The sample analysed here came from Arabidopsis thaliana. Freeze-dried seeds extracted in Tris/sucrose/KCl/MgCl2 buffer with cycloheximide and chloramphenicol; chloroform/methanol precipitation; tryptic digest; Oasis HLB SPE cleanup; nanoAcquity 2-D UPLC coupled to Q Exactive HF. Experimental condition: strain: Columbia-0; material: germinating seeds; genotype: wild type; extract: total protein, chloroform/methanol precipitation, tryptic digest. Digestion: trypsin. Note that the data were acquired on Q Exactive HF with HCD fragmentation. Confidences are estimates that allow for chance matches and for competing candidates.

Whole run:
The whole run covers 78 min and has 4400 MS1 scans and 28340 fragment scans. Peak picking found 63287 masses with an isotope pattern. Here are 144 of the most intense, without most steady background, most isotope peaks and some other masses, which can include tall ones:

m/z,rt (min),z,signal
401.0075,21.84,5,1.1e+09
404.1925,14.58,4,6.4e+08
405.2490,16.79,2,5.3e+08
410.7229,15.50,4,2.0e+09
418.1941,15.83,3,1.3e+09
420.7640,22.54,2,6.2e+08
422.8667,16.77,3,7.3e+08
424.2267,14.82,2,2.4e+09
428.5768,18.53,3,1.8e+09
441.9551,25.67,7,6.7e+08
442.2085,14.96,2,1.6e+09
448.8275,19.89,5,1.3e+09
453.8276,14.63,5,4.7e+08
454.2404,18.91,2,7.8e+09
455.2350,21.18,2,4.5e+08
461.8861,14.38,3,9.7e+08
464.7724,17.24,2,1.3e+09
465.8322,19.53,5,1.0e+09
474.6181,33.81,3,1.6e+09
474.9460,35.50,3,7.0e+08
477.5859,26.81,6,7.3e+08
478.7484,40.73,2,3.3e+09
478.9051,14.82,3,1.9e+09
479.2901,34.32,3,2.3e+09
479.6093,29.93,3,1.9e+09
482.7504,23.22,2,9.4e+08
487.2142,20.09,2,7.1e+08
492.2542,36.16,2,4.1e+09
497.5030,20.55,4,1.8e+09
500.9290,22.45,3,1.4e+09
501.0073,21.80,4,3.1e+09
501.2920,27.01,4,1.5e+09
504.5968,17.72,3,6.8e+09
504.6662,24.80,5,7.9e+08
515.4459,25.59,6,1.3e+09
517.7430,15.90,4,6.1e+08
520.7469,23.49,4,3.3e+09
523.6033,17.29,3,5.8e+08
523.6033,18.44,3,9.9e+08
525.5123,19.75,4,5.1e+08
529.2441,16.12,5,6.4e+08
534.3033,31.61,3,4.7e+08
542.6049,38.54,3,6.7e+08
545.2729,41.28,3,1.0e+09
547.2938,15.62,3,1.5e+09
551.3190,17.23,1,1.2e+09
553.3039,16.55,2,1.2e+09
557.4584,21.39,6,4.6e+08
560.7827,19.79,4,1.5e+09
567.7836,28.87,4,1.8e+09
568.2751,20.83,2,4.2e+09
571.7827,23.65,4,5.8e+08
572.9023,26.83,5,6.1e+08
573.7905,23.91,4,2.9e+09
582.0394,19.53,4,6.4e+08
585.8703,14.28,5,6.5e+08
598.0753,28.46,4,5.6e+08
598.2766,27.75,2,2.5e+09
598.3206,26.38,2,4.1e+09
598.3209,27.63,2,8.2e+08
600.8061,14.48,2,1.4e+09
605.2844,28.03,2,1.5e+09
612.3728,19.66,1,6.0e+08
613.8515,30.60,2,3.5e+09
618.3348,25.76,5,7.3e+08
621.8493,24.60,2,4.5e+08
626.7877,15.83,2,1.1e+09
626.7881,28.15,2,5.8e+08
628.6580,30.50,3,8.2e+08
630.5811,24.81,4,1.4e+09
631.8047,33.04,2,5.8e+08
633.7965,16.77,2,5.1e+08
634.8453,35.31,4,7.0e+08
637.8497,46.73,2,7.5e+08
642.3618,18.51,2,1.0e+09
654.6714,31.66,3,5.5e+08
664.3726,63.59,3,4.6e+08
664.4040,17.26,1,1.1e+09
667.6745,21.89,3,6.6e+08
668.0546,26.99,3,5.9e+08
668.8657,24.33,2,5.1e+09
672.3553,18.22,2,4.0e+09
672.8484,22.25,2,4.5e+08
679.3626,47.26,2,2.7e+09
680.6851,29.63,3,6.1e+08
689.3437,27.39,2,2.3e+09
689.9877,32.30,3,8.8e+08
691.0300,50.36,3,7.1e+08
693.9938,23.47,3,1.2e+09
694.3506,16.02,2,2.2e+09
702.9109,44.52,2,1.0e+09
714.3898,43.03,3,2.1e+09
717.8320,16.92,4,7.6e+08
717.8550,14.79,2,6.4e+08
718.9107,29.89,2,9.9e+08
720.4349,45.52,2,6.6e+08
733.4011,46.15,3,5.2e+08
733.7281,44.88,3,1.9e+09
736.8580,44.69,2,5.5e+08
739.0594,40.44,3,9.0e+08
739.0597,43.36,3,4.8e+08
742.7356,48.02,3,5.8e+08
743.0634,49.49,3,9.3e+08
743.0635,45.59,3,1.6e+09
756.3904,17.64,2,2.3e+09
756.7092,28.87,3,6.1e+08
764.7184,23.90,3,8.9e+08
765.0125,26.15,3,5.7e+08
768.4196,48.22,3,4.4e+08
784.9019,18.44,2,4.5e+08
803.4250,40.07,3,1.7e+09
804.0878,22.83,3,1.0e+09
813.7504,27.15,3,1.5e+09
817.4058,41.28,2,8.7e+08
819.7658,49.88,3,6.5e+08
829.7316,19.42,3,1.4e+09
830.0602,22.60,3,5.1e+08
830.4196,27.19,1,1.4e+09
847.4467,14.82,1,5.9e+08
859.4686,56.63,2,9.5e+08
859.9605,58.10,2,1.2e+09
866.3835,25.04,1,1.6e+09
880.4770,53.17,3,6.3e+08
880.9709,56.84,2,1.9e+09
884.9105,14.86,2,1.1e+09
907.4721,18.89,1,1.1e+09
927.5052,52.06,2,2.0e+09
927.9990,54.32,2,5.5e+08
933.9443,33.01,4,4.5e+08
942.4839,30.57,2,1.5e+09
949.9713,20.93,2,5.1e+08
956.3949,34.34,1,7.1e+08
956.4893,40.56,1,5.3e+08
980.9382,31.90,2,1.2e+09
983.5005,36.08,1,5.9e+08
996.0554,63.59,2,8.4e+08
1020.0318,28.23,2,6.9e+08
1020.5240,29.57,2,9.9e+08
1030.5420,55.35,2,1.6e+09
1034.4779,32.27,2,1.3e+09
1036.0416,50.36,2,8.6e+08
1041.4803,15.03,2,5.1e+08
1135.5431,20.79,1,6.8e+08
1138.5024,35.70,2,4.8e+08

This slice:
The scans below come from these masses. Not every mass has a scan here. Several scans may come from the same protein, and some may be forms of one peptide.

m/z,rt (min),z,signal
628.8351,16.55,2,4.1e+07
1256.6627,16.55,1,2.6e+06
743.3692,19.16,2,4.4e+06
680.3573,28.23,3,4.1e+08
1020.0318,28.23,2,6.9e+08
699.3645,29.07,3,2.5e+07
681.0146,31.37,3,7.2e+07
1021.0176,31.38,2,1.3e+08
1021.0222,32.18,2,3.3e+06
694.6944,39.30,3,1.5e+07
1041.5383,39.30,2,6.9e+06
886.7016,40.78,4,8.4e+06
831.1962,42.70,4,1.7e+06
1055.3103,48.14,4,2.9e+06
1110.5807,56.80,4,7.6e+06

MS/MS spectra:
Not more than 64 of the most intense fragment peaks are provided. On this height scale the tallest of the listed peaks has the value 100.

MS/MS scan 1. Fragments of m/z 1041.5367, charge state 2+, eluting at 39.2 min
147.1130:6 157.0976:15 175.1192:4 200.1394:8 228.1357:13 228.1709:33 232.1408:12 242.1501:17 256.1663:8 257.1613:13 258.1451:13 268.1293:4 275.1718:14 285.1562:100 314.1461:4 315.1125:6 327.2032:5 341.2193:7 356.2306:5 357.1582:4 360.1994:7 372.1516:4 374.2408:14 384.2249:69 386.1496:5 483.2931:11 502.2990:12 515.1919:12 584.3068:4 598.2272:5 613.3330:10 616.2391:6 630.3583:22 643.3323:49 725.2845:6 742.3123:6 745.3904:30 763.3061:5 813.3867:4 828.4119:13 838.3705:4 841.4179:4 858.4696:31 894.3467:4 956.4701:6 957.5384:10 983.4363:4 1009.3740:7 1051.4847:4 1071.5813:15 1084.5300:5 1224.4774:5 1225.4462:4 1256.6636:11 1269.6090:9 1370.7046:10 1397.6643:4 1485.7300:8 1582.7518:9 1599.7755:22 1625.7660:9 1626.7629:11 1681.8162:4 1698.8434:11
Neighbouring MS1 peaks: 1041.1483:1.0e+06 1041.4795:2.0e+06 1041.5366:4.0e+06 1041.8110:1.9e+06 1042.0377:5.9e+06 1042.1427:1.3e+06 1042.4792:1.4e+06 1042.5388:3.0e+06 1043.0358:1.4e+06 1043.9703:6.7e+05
Best match: [+43.0058]-IQVVNDNGQNVLDQQVQK (prob. 90%)
Peak labels: 147.11 y1, 275.17 y2, 374.24 y3, 502.30 y4, 630.36 y5, 745.39 y6, 858.47 y7, 957.54 y8, 1071.58 y9, 1256.66 y11, 1370.70 y12, 1485.73 y13, 1599.78 y14, 1698.84 y15, 157.10 b1, 285.16 b2, 384.22 b3, 483.29 b4, 258.15 y2-NH3, 613.33 y5-NH3, 1582.75 y14-NH3, 1681.82 y15-NH3, 841.42 y15-NH3++, 268.13 b2-NH3, 257.16 a2, 356.23 a3, 200.14 QV-CO internal, 228.14 QV internal, 327.20 QVV internal, 372.15 DQQ internal

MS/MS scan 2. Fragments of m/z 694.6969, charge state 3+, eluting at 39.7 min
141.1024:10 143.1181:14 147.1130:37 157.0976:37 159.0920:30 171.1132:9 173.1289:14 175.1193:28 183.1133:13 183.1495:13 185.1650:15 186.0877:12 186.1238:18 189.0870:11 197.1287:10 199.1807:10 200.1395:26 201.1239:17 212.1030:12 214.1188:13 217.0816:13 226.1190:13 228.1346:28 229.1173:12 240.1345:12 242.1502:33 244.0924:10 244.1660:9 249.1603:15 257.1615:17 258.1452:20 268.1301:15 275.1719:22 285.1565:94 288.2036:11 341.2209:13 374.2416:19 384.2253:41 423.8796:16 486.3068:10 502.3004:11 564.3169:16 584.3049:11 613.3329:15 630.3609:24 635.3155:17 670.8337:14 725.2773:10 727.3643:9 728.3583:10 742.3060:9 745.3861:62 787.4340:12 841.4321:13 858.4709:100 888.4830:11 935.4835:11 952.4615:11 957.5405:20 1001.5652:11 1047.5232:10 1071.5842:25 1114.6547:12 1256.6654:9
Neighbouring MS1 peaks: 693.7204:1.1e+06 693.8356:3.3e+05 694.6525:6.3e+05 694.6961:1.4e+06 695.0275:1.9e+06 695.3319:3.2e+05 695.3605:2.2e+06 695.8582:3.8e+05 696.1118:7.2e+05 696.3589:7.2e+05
The same neutral mass as scan 1, at another charge and at about the same time. Recurring here: that scan's y3, y4, y5, y6, y7, y8, y9 and y11.
Best match: [+43.0058]-IQVVNDNGQNVLDQQVQK (prob. 90%)
Peak labels: 147.11 y1, 275.17 y2, 374.24 y3, 502.30 y4, 630.36 y5, 745.39 y6, 858.47 y7, 957.54 y8, 1071.58 y9, 1256.67 y11, 157.10 b1, 285.16 b2, 384.23 b3, 258.15 y2-NH3, 613.33 y5-NH3, 728.36 y6-NH3, 268.13 b2-NH3, 257.16 a2, 186.09 GQ internal, 186.12 VN-CO internal, 200.14 QV-CO internal, 201.12 LD-CO internal, 214.12 VN internal, 228.13 QV internal, 229.12 LD internal, 244.09 DQ internal

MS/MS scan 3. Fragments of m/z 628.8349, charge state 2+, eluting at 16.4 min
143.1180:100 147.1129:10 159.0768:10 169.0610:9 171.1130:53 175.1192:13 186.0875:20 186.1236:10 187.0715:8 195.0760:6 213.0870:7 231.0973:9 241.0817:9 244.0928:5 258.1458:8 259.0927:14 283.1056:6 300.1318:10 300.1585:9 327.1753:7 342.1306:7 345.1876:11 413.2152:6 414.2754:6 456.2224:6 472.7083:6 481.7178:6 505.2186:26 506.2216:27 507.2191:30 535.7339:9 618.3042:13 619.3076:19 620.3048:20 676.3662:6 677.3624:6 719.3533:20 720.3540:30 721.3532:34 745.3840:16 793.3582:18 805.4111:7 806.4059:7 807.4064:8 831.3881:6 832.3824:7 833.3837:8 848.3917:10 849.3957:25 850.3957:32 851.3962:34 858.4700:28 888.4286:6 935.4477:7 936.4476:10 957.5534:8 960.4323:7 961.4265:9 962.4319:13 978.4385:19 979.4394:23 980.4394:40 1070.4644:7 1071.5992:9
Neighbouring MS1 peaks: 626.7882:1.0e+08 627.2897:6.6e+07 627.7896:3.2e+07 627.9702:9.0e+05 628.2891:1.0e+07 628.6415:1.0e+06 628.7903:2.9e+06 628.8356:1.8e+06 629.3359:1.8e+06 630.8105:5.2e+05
Against scan 1, the neutral mass is about 825.40 Da lighter. Shared peaks include that scan's y1, y6 and y7.
Best match: GQNVLDQQVQK (prob. 85%)
Peak labels: 147.11 y1, 745.38 y6, 858.47 y7, 186.09 b2, 300.13 b3, 258.15 y2-NH3, 169.06 b2-NH3, 283.11 b3-NH3

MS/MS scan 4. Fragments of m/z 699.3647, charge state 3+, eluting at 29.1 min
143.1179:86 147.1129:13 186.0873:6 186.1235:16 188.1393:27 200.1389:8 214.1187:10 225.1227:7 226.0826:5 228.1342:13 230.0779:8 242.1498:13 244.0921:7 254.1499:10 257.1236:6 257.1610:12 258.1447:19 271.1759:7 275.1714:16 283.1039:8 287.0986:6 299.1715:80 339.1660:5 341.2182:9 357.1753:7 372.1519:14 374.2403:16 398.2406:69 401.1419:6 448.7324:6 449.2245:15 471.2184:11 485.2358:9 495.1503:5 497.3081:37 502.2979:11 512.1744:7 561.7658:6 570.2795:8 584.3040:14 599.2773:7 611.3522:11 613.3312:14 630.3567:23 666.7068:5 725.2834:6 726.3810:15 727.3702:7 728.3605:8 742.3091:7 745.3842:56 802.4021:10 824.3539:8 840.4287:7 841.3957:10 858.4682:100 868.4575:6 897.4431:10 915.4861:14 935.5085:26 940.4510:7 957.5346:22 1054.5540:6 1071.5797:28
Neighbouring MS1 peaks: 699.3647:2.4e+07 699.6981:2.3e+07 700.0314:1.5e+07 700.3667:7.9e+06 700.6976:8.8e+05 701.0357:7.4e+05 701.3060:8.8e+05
Against scan 2, this peptide measures about 14.00 Da heavier. Shared peaks include that scan's y2, y3, y4, y5, y6, y7, y8 and y9.
Best match: [+57.0215]-IQVVNDNGQNVLDQQVQK (prob. 75%)
Peak labels: 147.11 y1, 275.17 y2, 374.24 y3, 502.30 y4, 630.36 y5, 745.38 y6, 858.47 y7, 957.53 y8, 1071.58 y9, 299.17 b2, 398.24 b3, 497.31 b4, 611.35 b5, 726.38 b6, 840.43 b7, 897.44 b8, 257.16 y2-H2O, 258.14 y2-NH3, 613.33 y5-NH3, 727.37 y6-H2O, 728.36 y6-NH3, 1054.55 y9-NH3, 143.12 a1, 271.18 a2, 186.09 GQ internal, 186.12 VN-CO internal, 200.14 QV-CO internal, 214.12 VN internal, 228.13 QV internal, 230.08 ND internal, 244.09 DQ internal, 257.12 QQ internal, 287.10 DNG internal, 357.18 LDQ internal, 372.15 DQQ internal, 401.14 NDNG internal, 471.22 DQQV internal, 485.24 LDQQ internal

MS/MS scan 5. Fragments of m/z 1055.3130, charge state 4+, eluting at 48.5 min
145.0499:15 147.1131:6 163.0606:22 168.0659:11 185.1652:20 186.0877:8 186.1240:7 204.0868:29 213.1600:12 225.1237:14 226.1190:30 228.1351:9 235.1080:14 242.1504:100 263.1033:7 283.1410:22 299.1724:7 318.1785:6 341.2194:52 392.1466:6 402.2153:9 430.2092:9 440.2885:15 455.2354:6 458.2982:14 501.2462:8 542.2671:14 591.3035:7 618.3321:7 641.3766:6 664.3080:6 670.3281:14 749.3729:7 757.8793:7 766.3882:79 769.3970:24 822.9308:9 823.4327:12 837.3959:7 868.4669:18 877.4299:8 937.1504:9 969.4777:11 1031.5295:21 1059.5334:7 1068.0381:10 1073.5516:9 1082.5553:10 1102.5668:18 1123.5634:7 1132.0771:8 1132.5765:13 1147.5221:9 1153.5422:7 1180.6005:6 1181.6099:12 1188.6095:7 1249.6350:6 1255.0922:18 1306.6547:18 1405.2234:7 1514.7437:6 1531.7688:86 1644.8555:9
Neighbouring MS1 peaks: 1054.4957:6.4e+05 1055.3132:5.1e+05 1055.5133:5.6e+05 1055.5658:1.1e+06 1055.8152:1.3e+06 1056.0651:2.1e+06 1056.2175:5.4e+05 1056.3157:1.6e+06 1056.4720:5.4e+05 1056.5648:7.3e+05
Best match: none found

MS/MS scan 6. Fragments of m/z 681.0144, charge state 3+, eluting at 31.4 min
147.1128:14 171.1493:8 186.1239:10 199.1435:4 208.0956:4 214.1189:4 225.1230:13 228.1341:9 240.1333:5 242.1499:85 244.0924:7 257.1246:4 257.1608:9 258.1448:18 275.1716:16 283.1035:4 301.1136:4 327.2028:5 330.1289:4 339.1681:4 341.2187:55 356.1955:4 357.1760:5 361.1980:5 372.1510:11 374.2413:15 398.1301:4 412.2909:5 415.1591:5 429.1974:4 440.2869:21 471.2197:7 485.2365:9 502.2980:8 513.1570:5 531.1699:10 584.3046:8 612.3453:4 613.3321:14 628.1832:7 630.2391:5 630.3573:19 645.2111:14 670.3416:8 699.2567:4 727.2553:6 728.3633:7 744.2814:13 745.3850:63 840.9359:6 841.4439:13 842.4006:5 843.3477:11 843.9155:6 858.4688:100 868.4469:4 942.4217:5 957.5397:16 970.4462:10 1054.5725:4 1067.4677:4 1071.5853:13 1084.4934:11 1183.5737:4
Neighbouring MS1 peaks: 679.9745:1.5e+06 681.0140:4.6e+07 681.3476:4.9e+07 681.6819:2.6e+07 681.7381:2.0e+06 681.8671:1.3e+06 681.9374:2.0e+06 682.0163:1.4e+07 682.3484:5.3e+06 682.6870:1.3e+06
Against scan 1, the neutral mass is about 41.04 Da lighter. The peaks in common include scan 1's y2, y3, y4, y5, y6, y7, y8 and y9.
Best match: IQVVN[+0.9840]DN[+0.9840]GQNVLDQQVQK (prob. 95%)
Peak labels: 147.11 y1, 275.17 y2, 374.24 y3, 502.30 y4, 630.36 y5, 745.39 y6, 858.47 y7, 957.54 y8, 1071.59 y9, 242.15 b2, 341.22 b3, 440.29 b4, 670.34 b6, 970.45 b9, 1084.49 b10, 257.16 y2-H2O, 258.14 y2-NH3, 613.33 y5-NH3, 728.36 y6-NH3, 841.44 y7-NH3, 225.12 b2-NH3, 1067.47 b10-NH3, 412.29 a4, 171.15 VV-CO internal, 186.12 NV-CO internal, 199.14 VV internal, 214.12 NV internal, 228.13 QV internal, 244.09 DQ internal, 257.12 QQ internal, 301.11 N[+0.9840]GQ internal, 327.20 QVV internal, 330.13 VN[+0.9840]D internal, 356.20 QQV internal, 357.18 LDQ internal, 372.15 DQQ internal, 415.16 N[+0.9840]GQN internal, 429.20 VVN[+0.9840]D internal, 471.22 DQQV internal, 485.24 LDQQ internal

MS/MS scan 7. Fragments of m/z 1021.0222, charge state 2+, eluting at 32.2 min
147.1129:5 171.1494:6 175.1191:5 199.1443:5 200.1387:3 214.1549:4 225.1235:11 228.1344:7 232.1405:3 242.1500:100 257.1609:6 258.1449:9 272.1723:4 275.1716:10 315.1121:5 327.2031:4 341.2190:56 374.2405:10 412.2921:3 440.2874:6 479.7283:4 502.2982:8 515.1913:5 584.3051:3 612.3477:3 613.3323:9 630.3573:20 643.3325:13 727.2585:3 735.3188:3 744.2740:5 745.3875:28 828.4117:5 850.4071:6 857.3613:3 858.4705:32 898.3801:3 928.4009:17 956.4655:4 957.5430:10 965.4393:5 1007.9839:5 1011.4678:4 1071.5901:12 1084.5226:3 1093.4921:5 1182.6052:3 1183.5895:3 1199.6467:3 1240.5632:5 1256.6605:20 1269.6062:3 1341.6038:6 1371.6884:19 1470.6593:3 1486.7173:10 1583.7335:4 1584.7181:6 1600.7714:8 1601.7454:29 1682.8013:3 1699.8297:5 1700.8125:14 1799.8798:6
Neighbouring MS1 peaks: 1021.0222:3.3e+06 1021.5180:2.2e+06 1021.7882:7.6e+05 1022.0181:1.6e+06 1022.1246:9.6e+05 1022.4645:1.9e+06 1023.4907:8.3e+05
Same neutral mass as scan 6, at another charge. Shared peaks include scan 6's y2, y3, y4, y5, y6, y7, y8 and y9.
Best match: IQVVN[+0.9840]DN[+0.9840]GQNVLDQQVQK (prob. 95%)
Peak labels: 147.11 y1, 275.17 y2, 374.24 y3, 502.30 y4, 630.36 y5, 745.39 y6, 858.47 y7, 957.54 y8, 1071.59 y9, 1199.65 y10, 1256.66 y11, 1371.69 y12, 1486.72 y13, 1601.75 y14, 1700.81 y15, 1799.88 y16, 242.15 b2, 341.22 b3, 440.29 b4, 257.16 y2-H2O, 258.14 y2-NH3, 613.33 y5-NH3, 1182.61 y10-NH3, 1583.73 y14-H2O, 1584.72 y14-NH3, 1682.80 y15-H2O, 225.12 b2-NH3, 214.15 a2, 412.29 a4, 171.15 VV-CO internal, 199.14 VV internal, 200.14 QV-CO internal, 228.13 QV internal, 327.20 QVV internal

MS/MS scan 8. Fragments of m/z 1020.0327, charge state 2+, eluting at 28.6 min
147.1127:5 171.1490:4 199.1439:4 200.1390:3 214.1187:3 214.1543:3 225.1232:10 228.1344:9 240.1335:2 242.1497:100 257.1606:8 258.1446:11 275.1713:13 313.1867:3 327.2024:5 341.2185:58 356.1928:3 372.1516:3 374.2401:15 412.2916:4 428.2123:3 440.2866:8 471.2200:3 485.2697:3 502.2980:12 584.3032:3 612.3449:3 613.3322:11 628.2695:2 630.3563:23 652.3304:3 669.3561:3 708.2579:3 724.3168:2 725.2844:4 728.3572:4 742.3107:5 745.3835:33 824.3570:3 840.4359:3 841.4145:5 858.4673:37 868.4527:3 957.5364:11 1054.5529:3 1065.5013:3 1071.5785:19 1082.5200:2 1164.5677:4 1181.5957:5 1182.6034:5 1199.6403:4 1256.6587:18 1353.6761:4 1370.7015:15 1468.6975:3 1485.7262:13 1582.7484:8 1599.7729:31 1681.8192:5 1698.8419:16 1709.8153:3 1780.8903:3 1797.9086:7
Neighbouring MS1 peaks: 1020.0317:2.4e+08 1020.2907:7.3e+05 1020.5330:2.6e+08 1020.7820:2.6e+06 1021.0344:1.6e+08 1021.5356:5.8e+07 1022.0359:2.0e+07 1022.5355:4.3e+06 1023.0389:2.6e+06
Against scan 6, this peptide measures about 1.97 Da lighter. Shared peaks include that scan's y2, y3, y4, y5, y6, y7, y8 and y9. Shifted by that mass: that scan's b10 to 1082.52.
Best match: IQVVNDNGQNVLDQQVQK (prob. 99%)
Peak labels: 147.11 y1, 275.17 y2, 374.24 y3, 502.30 y4, 630.36 y5, 745.38 y6, 858.47 y7, 957.54 y8, 1071.58 y9, 1199.64 y10, 1256.66 y11, 1370.70 y12, 1485.73 y13, 1599.77 y14, 1698.84 y15, 1797.91 y16, 242.15 b2, 341.22 b3, 440.29 b4, 669.36 b6, 1082.52 b10, 1181.60 b11, 257.16 y2-H2O, 258.14 y2-NH3, 485.27 y4-NH3, 613.33 y5-NH3, 728.36 y6-NH3, 1054.55 y9-NH3, 1182.60 y10-NH3, 1353.68 y12-NH3, 1468.70 y13-NH3, 1582.75 y14-NH3, 1681.82 y15-NH3, 841.41 y15-NH3++, 1780.89 y16-NH3, 225.12 b2-NH3, 652.33 b6-NH3, 1065.50 b10-NH3, 1164.57 b11-NH3, 214.15 a2, 412.29 a4, 171.15 VV-CO internal, 199.14 VV internal, 200.14 QV-CO internal, 214.12 VN internal, 228.13 QV internal, 313.19 VVN internal, 327.20 QVV internal, 356.19 QQV internal, 372.15 DQQ internal, 428.21 VVND internal, 471.22 DQQV internal

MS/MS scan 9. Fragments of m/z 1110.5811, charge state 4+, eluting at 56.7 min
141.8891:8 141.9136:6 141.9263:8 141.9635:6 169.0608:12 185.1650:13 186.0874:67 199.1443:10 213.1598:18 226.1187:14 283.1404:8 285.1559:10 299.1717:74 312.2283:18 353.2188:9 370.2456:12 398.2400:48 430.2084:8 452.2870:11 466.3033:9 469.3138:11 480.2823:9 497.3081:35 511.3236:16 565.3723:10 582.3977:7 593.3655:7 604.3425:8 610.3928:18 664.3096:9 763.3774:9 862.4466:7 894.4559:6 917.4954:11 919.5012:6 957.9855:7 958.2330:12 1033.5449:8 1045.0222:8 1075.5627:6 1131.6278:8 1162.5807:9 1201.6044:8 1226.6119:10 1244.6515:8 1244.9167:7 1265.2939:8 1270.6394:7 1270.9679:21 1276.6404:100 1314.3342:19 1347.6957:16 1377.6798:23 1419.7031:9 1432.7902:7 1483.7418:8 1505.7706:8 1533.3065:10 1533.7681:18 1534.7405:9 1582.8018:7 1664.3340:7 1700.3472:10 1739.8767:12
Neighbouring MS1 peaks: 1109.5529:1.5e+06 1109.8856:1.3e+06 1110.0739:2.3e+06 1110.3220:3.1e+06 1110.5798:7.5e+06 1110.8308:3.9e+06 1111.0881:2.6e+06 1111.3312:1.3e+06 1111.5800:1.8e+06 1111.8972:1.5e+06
Best match: GQLVVIPQGFAYVVQSHGNKFEWISFKTNENAMISTLAGR with an M+2 precursor (prob. 85%)
Peak labels: 604.34 y6, 919.50 y9, 1033.54 y10, 1162.58 y11, 1276.64 y12, 1377.68 y13, 1505.77 y14, 1739.88 y16, 1419.70 y25++, 1483.74 y26++, 1582.80 y28++, 1664.33 y29++, 1201.60 y32+++, 1314.33 y35+++, 186.09 b2, 299.17 b3, 398.24 b4, 497.31 b5, 610.39 b6, 862.45 b23+++, 1270.64 y22-NH3++, 169.06 b2-NH3, 480.28 b5-NH3, 593.37 b6-NH3, 370.25 a4, 469.31 a5, 582.40 a6, 185.17 LV-CO internal, 199.14 VV internal, 213.16 LV internal, 226.12 PQ internal, 283.14 PQG internal, 312.23 LVV internal, 430.21 PQGF internal, 664.31 PQGFAY internal

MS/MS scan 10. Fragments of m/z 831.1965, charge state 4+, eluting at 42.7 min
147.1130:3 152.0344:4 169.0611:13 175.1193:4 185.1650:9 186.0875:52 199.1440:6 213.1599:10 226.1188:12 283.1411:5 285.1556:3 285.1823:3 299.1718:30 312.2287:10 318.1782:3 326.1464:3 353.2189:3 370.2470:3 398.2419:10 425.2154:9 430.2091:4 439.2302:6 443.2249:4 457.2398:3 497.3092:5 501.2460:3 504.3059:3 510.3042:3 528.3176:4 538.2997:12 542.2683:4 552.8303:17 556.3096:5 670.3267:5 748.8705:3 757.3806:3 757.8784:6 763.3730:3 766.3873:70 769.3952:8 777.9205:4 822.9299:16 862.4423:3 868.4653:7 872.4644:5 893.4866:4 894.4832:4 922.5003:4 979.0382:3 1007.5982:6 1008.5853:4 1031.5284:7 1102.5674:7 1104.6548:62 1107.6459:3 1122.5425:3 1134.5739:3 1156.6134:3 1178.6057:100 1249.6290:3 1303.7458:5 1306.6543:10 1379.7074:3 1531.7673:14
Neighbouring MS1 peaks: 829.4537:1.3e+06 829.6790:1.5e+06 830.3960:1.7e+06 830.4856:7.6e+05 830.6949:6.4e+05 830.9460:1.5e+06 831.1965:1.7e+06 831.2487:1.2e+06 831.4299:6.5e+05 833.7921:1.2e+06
Best match: QNVLDQQVQKGQLVVIPQGFAYVVQSHGNK (prob. 90%)
Peak labels: 147.11 y1, 318.18 y3, 542.27 y5, 670.33 y6, 769.40 y7, 868.47 y8, 1031.53 y9, 1102.57 y10, 1249.63 y11, 1306.65 y12, 1531.77 y14, 766.39 y14++, 822.93 y15++, 872.46 y16++, 757.38 y14-H2O++, 757.88 y14-NH3++, 283.14 PQG internal, 299.17 GQL internal, 312.23 LVV internal, 398.24 GQLV internal, 430.21 PQGF internal, 501.25 PQGFA internal

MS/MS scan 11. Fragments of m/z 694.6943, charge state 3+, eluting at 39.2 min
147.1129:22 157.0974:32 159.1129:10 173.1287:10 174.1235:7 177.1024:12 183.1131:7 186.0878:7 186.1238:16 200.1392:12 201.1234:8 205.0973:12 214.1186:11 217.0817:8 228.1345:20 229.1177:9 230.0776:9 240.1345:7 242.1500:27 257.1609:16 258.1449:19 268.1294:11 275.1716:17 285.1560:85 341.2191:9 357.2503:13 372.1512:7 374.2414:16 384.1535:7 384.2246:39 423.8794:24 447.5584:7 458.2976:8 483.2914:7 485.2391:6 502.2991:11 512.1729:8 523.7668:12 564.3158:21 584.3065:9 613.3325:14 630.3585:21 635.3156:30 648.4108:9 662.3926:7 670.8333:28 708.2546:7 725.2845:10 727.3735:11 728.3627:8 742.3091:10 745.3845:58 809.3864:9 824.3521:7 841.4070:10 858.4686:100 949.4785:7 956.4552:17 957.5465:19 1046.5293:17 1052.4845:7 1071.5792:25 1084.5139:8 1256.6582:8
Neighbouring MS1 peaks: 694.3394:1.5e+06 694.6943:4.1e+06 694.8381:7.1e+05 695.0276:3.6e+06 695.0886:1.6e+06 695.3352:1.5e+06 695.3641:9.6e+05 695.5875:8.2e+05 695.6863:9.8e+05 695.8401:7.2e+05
Same neutral mass as scan 1, in a different charge state and at about the same time. Recurring here: scan 1's y2, y3, y4, y5, y6, y7, y9 and y11.
Best match: [+43.0058]-IQVVNDNGQNVLDQQVQK (prob. 90%)
Peak labels: 147.11 y1, 275.17 y2, 374.24 y3, 502.30 y4, 630.36 y5, 745.38 y6, 858.47 y7, 1071.58 y9, 1256.66 y11, 157.10 b1, 285.16 b2, 384.22 b3, 483.29 b4, 258.14 y2-NH3, 613.33 y5-NH3, 727.37 y6-H2O, 728.36 y6-NH3, 841.41 y15-NH3++, 268.13 b2-NH3, 809.39 b7-NH3, 257.16 a2, 186.09 GQ internal, 186.12 VN-CO internal, 200.14 QV-CO internal, 201.12 LD-CO internal, 214.12 VN internal, 228.13 QV internal, 229.12 LD internal, 230.08 ND internal, 372.15 DQQ internal, 485.24 LDQQ internal

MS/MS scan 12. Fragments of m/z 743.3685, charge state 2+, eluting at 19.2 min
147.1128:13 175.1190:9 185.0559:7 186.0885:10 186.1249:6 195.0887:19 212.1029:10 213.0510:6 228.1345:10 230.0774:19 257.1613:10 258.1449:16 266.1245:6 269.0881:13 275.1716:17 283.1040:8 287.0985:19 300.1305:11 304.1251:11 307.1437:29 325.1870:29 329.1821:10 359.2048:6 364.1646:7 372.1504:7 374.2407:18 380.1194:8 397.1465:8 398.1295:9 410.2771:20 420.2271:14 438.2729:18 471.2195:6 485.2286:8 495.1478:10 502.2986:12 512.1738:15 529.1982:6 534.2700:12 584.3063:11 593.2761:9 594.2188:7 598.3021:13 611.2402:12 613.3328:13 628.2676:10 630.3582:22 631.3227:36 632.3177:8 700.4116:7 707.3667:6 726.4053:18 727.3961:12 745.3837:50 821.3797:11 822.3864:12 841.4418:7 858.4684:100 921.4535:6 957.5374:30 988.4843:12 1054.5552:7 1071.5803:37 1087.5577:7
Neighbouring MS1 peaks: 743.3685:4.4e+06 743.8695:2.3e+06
Compared with scan 3, this peptide measures about 229.07 Da heavier. Shared peaks include that scan's y1, y6 and y7. Moved by the same mass: scan 3's b3 to 529.20 (b5 here).
Best match: DNGQNVLDQQVQK (prob. 99%)
Peak labels: 147.11 y1, 275.17 y2, 374.24 y3, 502.30 y4, 630.36 y5, 745.38 y6, 858.47 y7, 957.54 y8, 1071.58 y9, 230.08 b2, 287.10 b3, 529.20 b5, 628.27 b6, 257.16 y2-H2O, 258.14 y2-NH3, 613.33 y5-NH3, 841.44 y7-NH3, 1054.56 y9-NH3, 213.05 b2-NH3, 269.09 b3-H2O, 397.15 b4-H2O, 398.13 b4-NH3, 512.17 b5-NH3, 611.24 b6-NH3, 186.09 GQ internal, 228.13 QV internal, 300.13 NGQ internal, 372.15 DQQ internal, 471.22 DQQV internal

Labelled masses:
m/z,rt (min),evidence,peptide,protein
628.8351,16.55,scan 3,GQNVLDQQVQK,CRC
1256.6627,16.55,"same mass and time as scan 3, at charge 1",GQNVLDQQVQK,CRC
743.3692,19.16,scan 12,DNGQNVLDQQVQK,CRC
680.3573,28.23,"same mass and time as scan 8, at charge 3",IQVVNDNGQNVLDQQVQK,CRC
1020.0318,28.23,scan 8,IQVVNDNGQNVLDQQVQK,CRC
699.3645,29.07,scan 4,[+57.0215]-IQVVNDNGQNVLDQQVQK (uncertain),"CRC, if the peptide is right"
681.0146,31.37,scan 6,IQVVN[+0.9840]DN[+0.9840]GQNVLDQQVQK,CRC
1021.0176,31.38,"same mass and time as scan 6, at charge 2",IQVVN[+0.9840]DN[+0.9840]GQNVLDQQVQK,CRC
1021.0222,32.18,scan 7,IQVVN[+0.9840]DN[+0.9840]GQNVLDQQVQK,CRC
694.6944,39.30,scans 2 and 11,[+43.0058]-IQVVNDNGQNVLDQQVQK,CRC
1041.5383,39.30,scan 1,[+43.0058]-IQVVNDNGQNVLDQQVQK,CRC
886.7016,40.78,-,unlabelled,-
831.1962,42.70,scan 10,QNVLDQQVQKGQLVVIPQGFAYVVQSHGNK,CRC
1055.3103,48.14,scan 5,unlabelled,-
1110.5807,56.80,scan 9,GQLVVIPQGFAYVVQSHGNKFEWISFKTNENAMISTLAGR with an M+2 precursor,CRC

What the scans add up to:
- Scans 1, 2, 3, 6, 7, 8, 9, 10, 11 and 12: 5 peptides of 12S seed storage protein CRC (CRC, Q96318). These scans cover residues 414-471 of its 524 residues. Scan 4 may belong here too.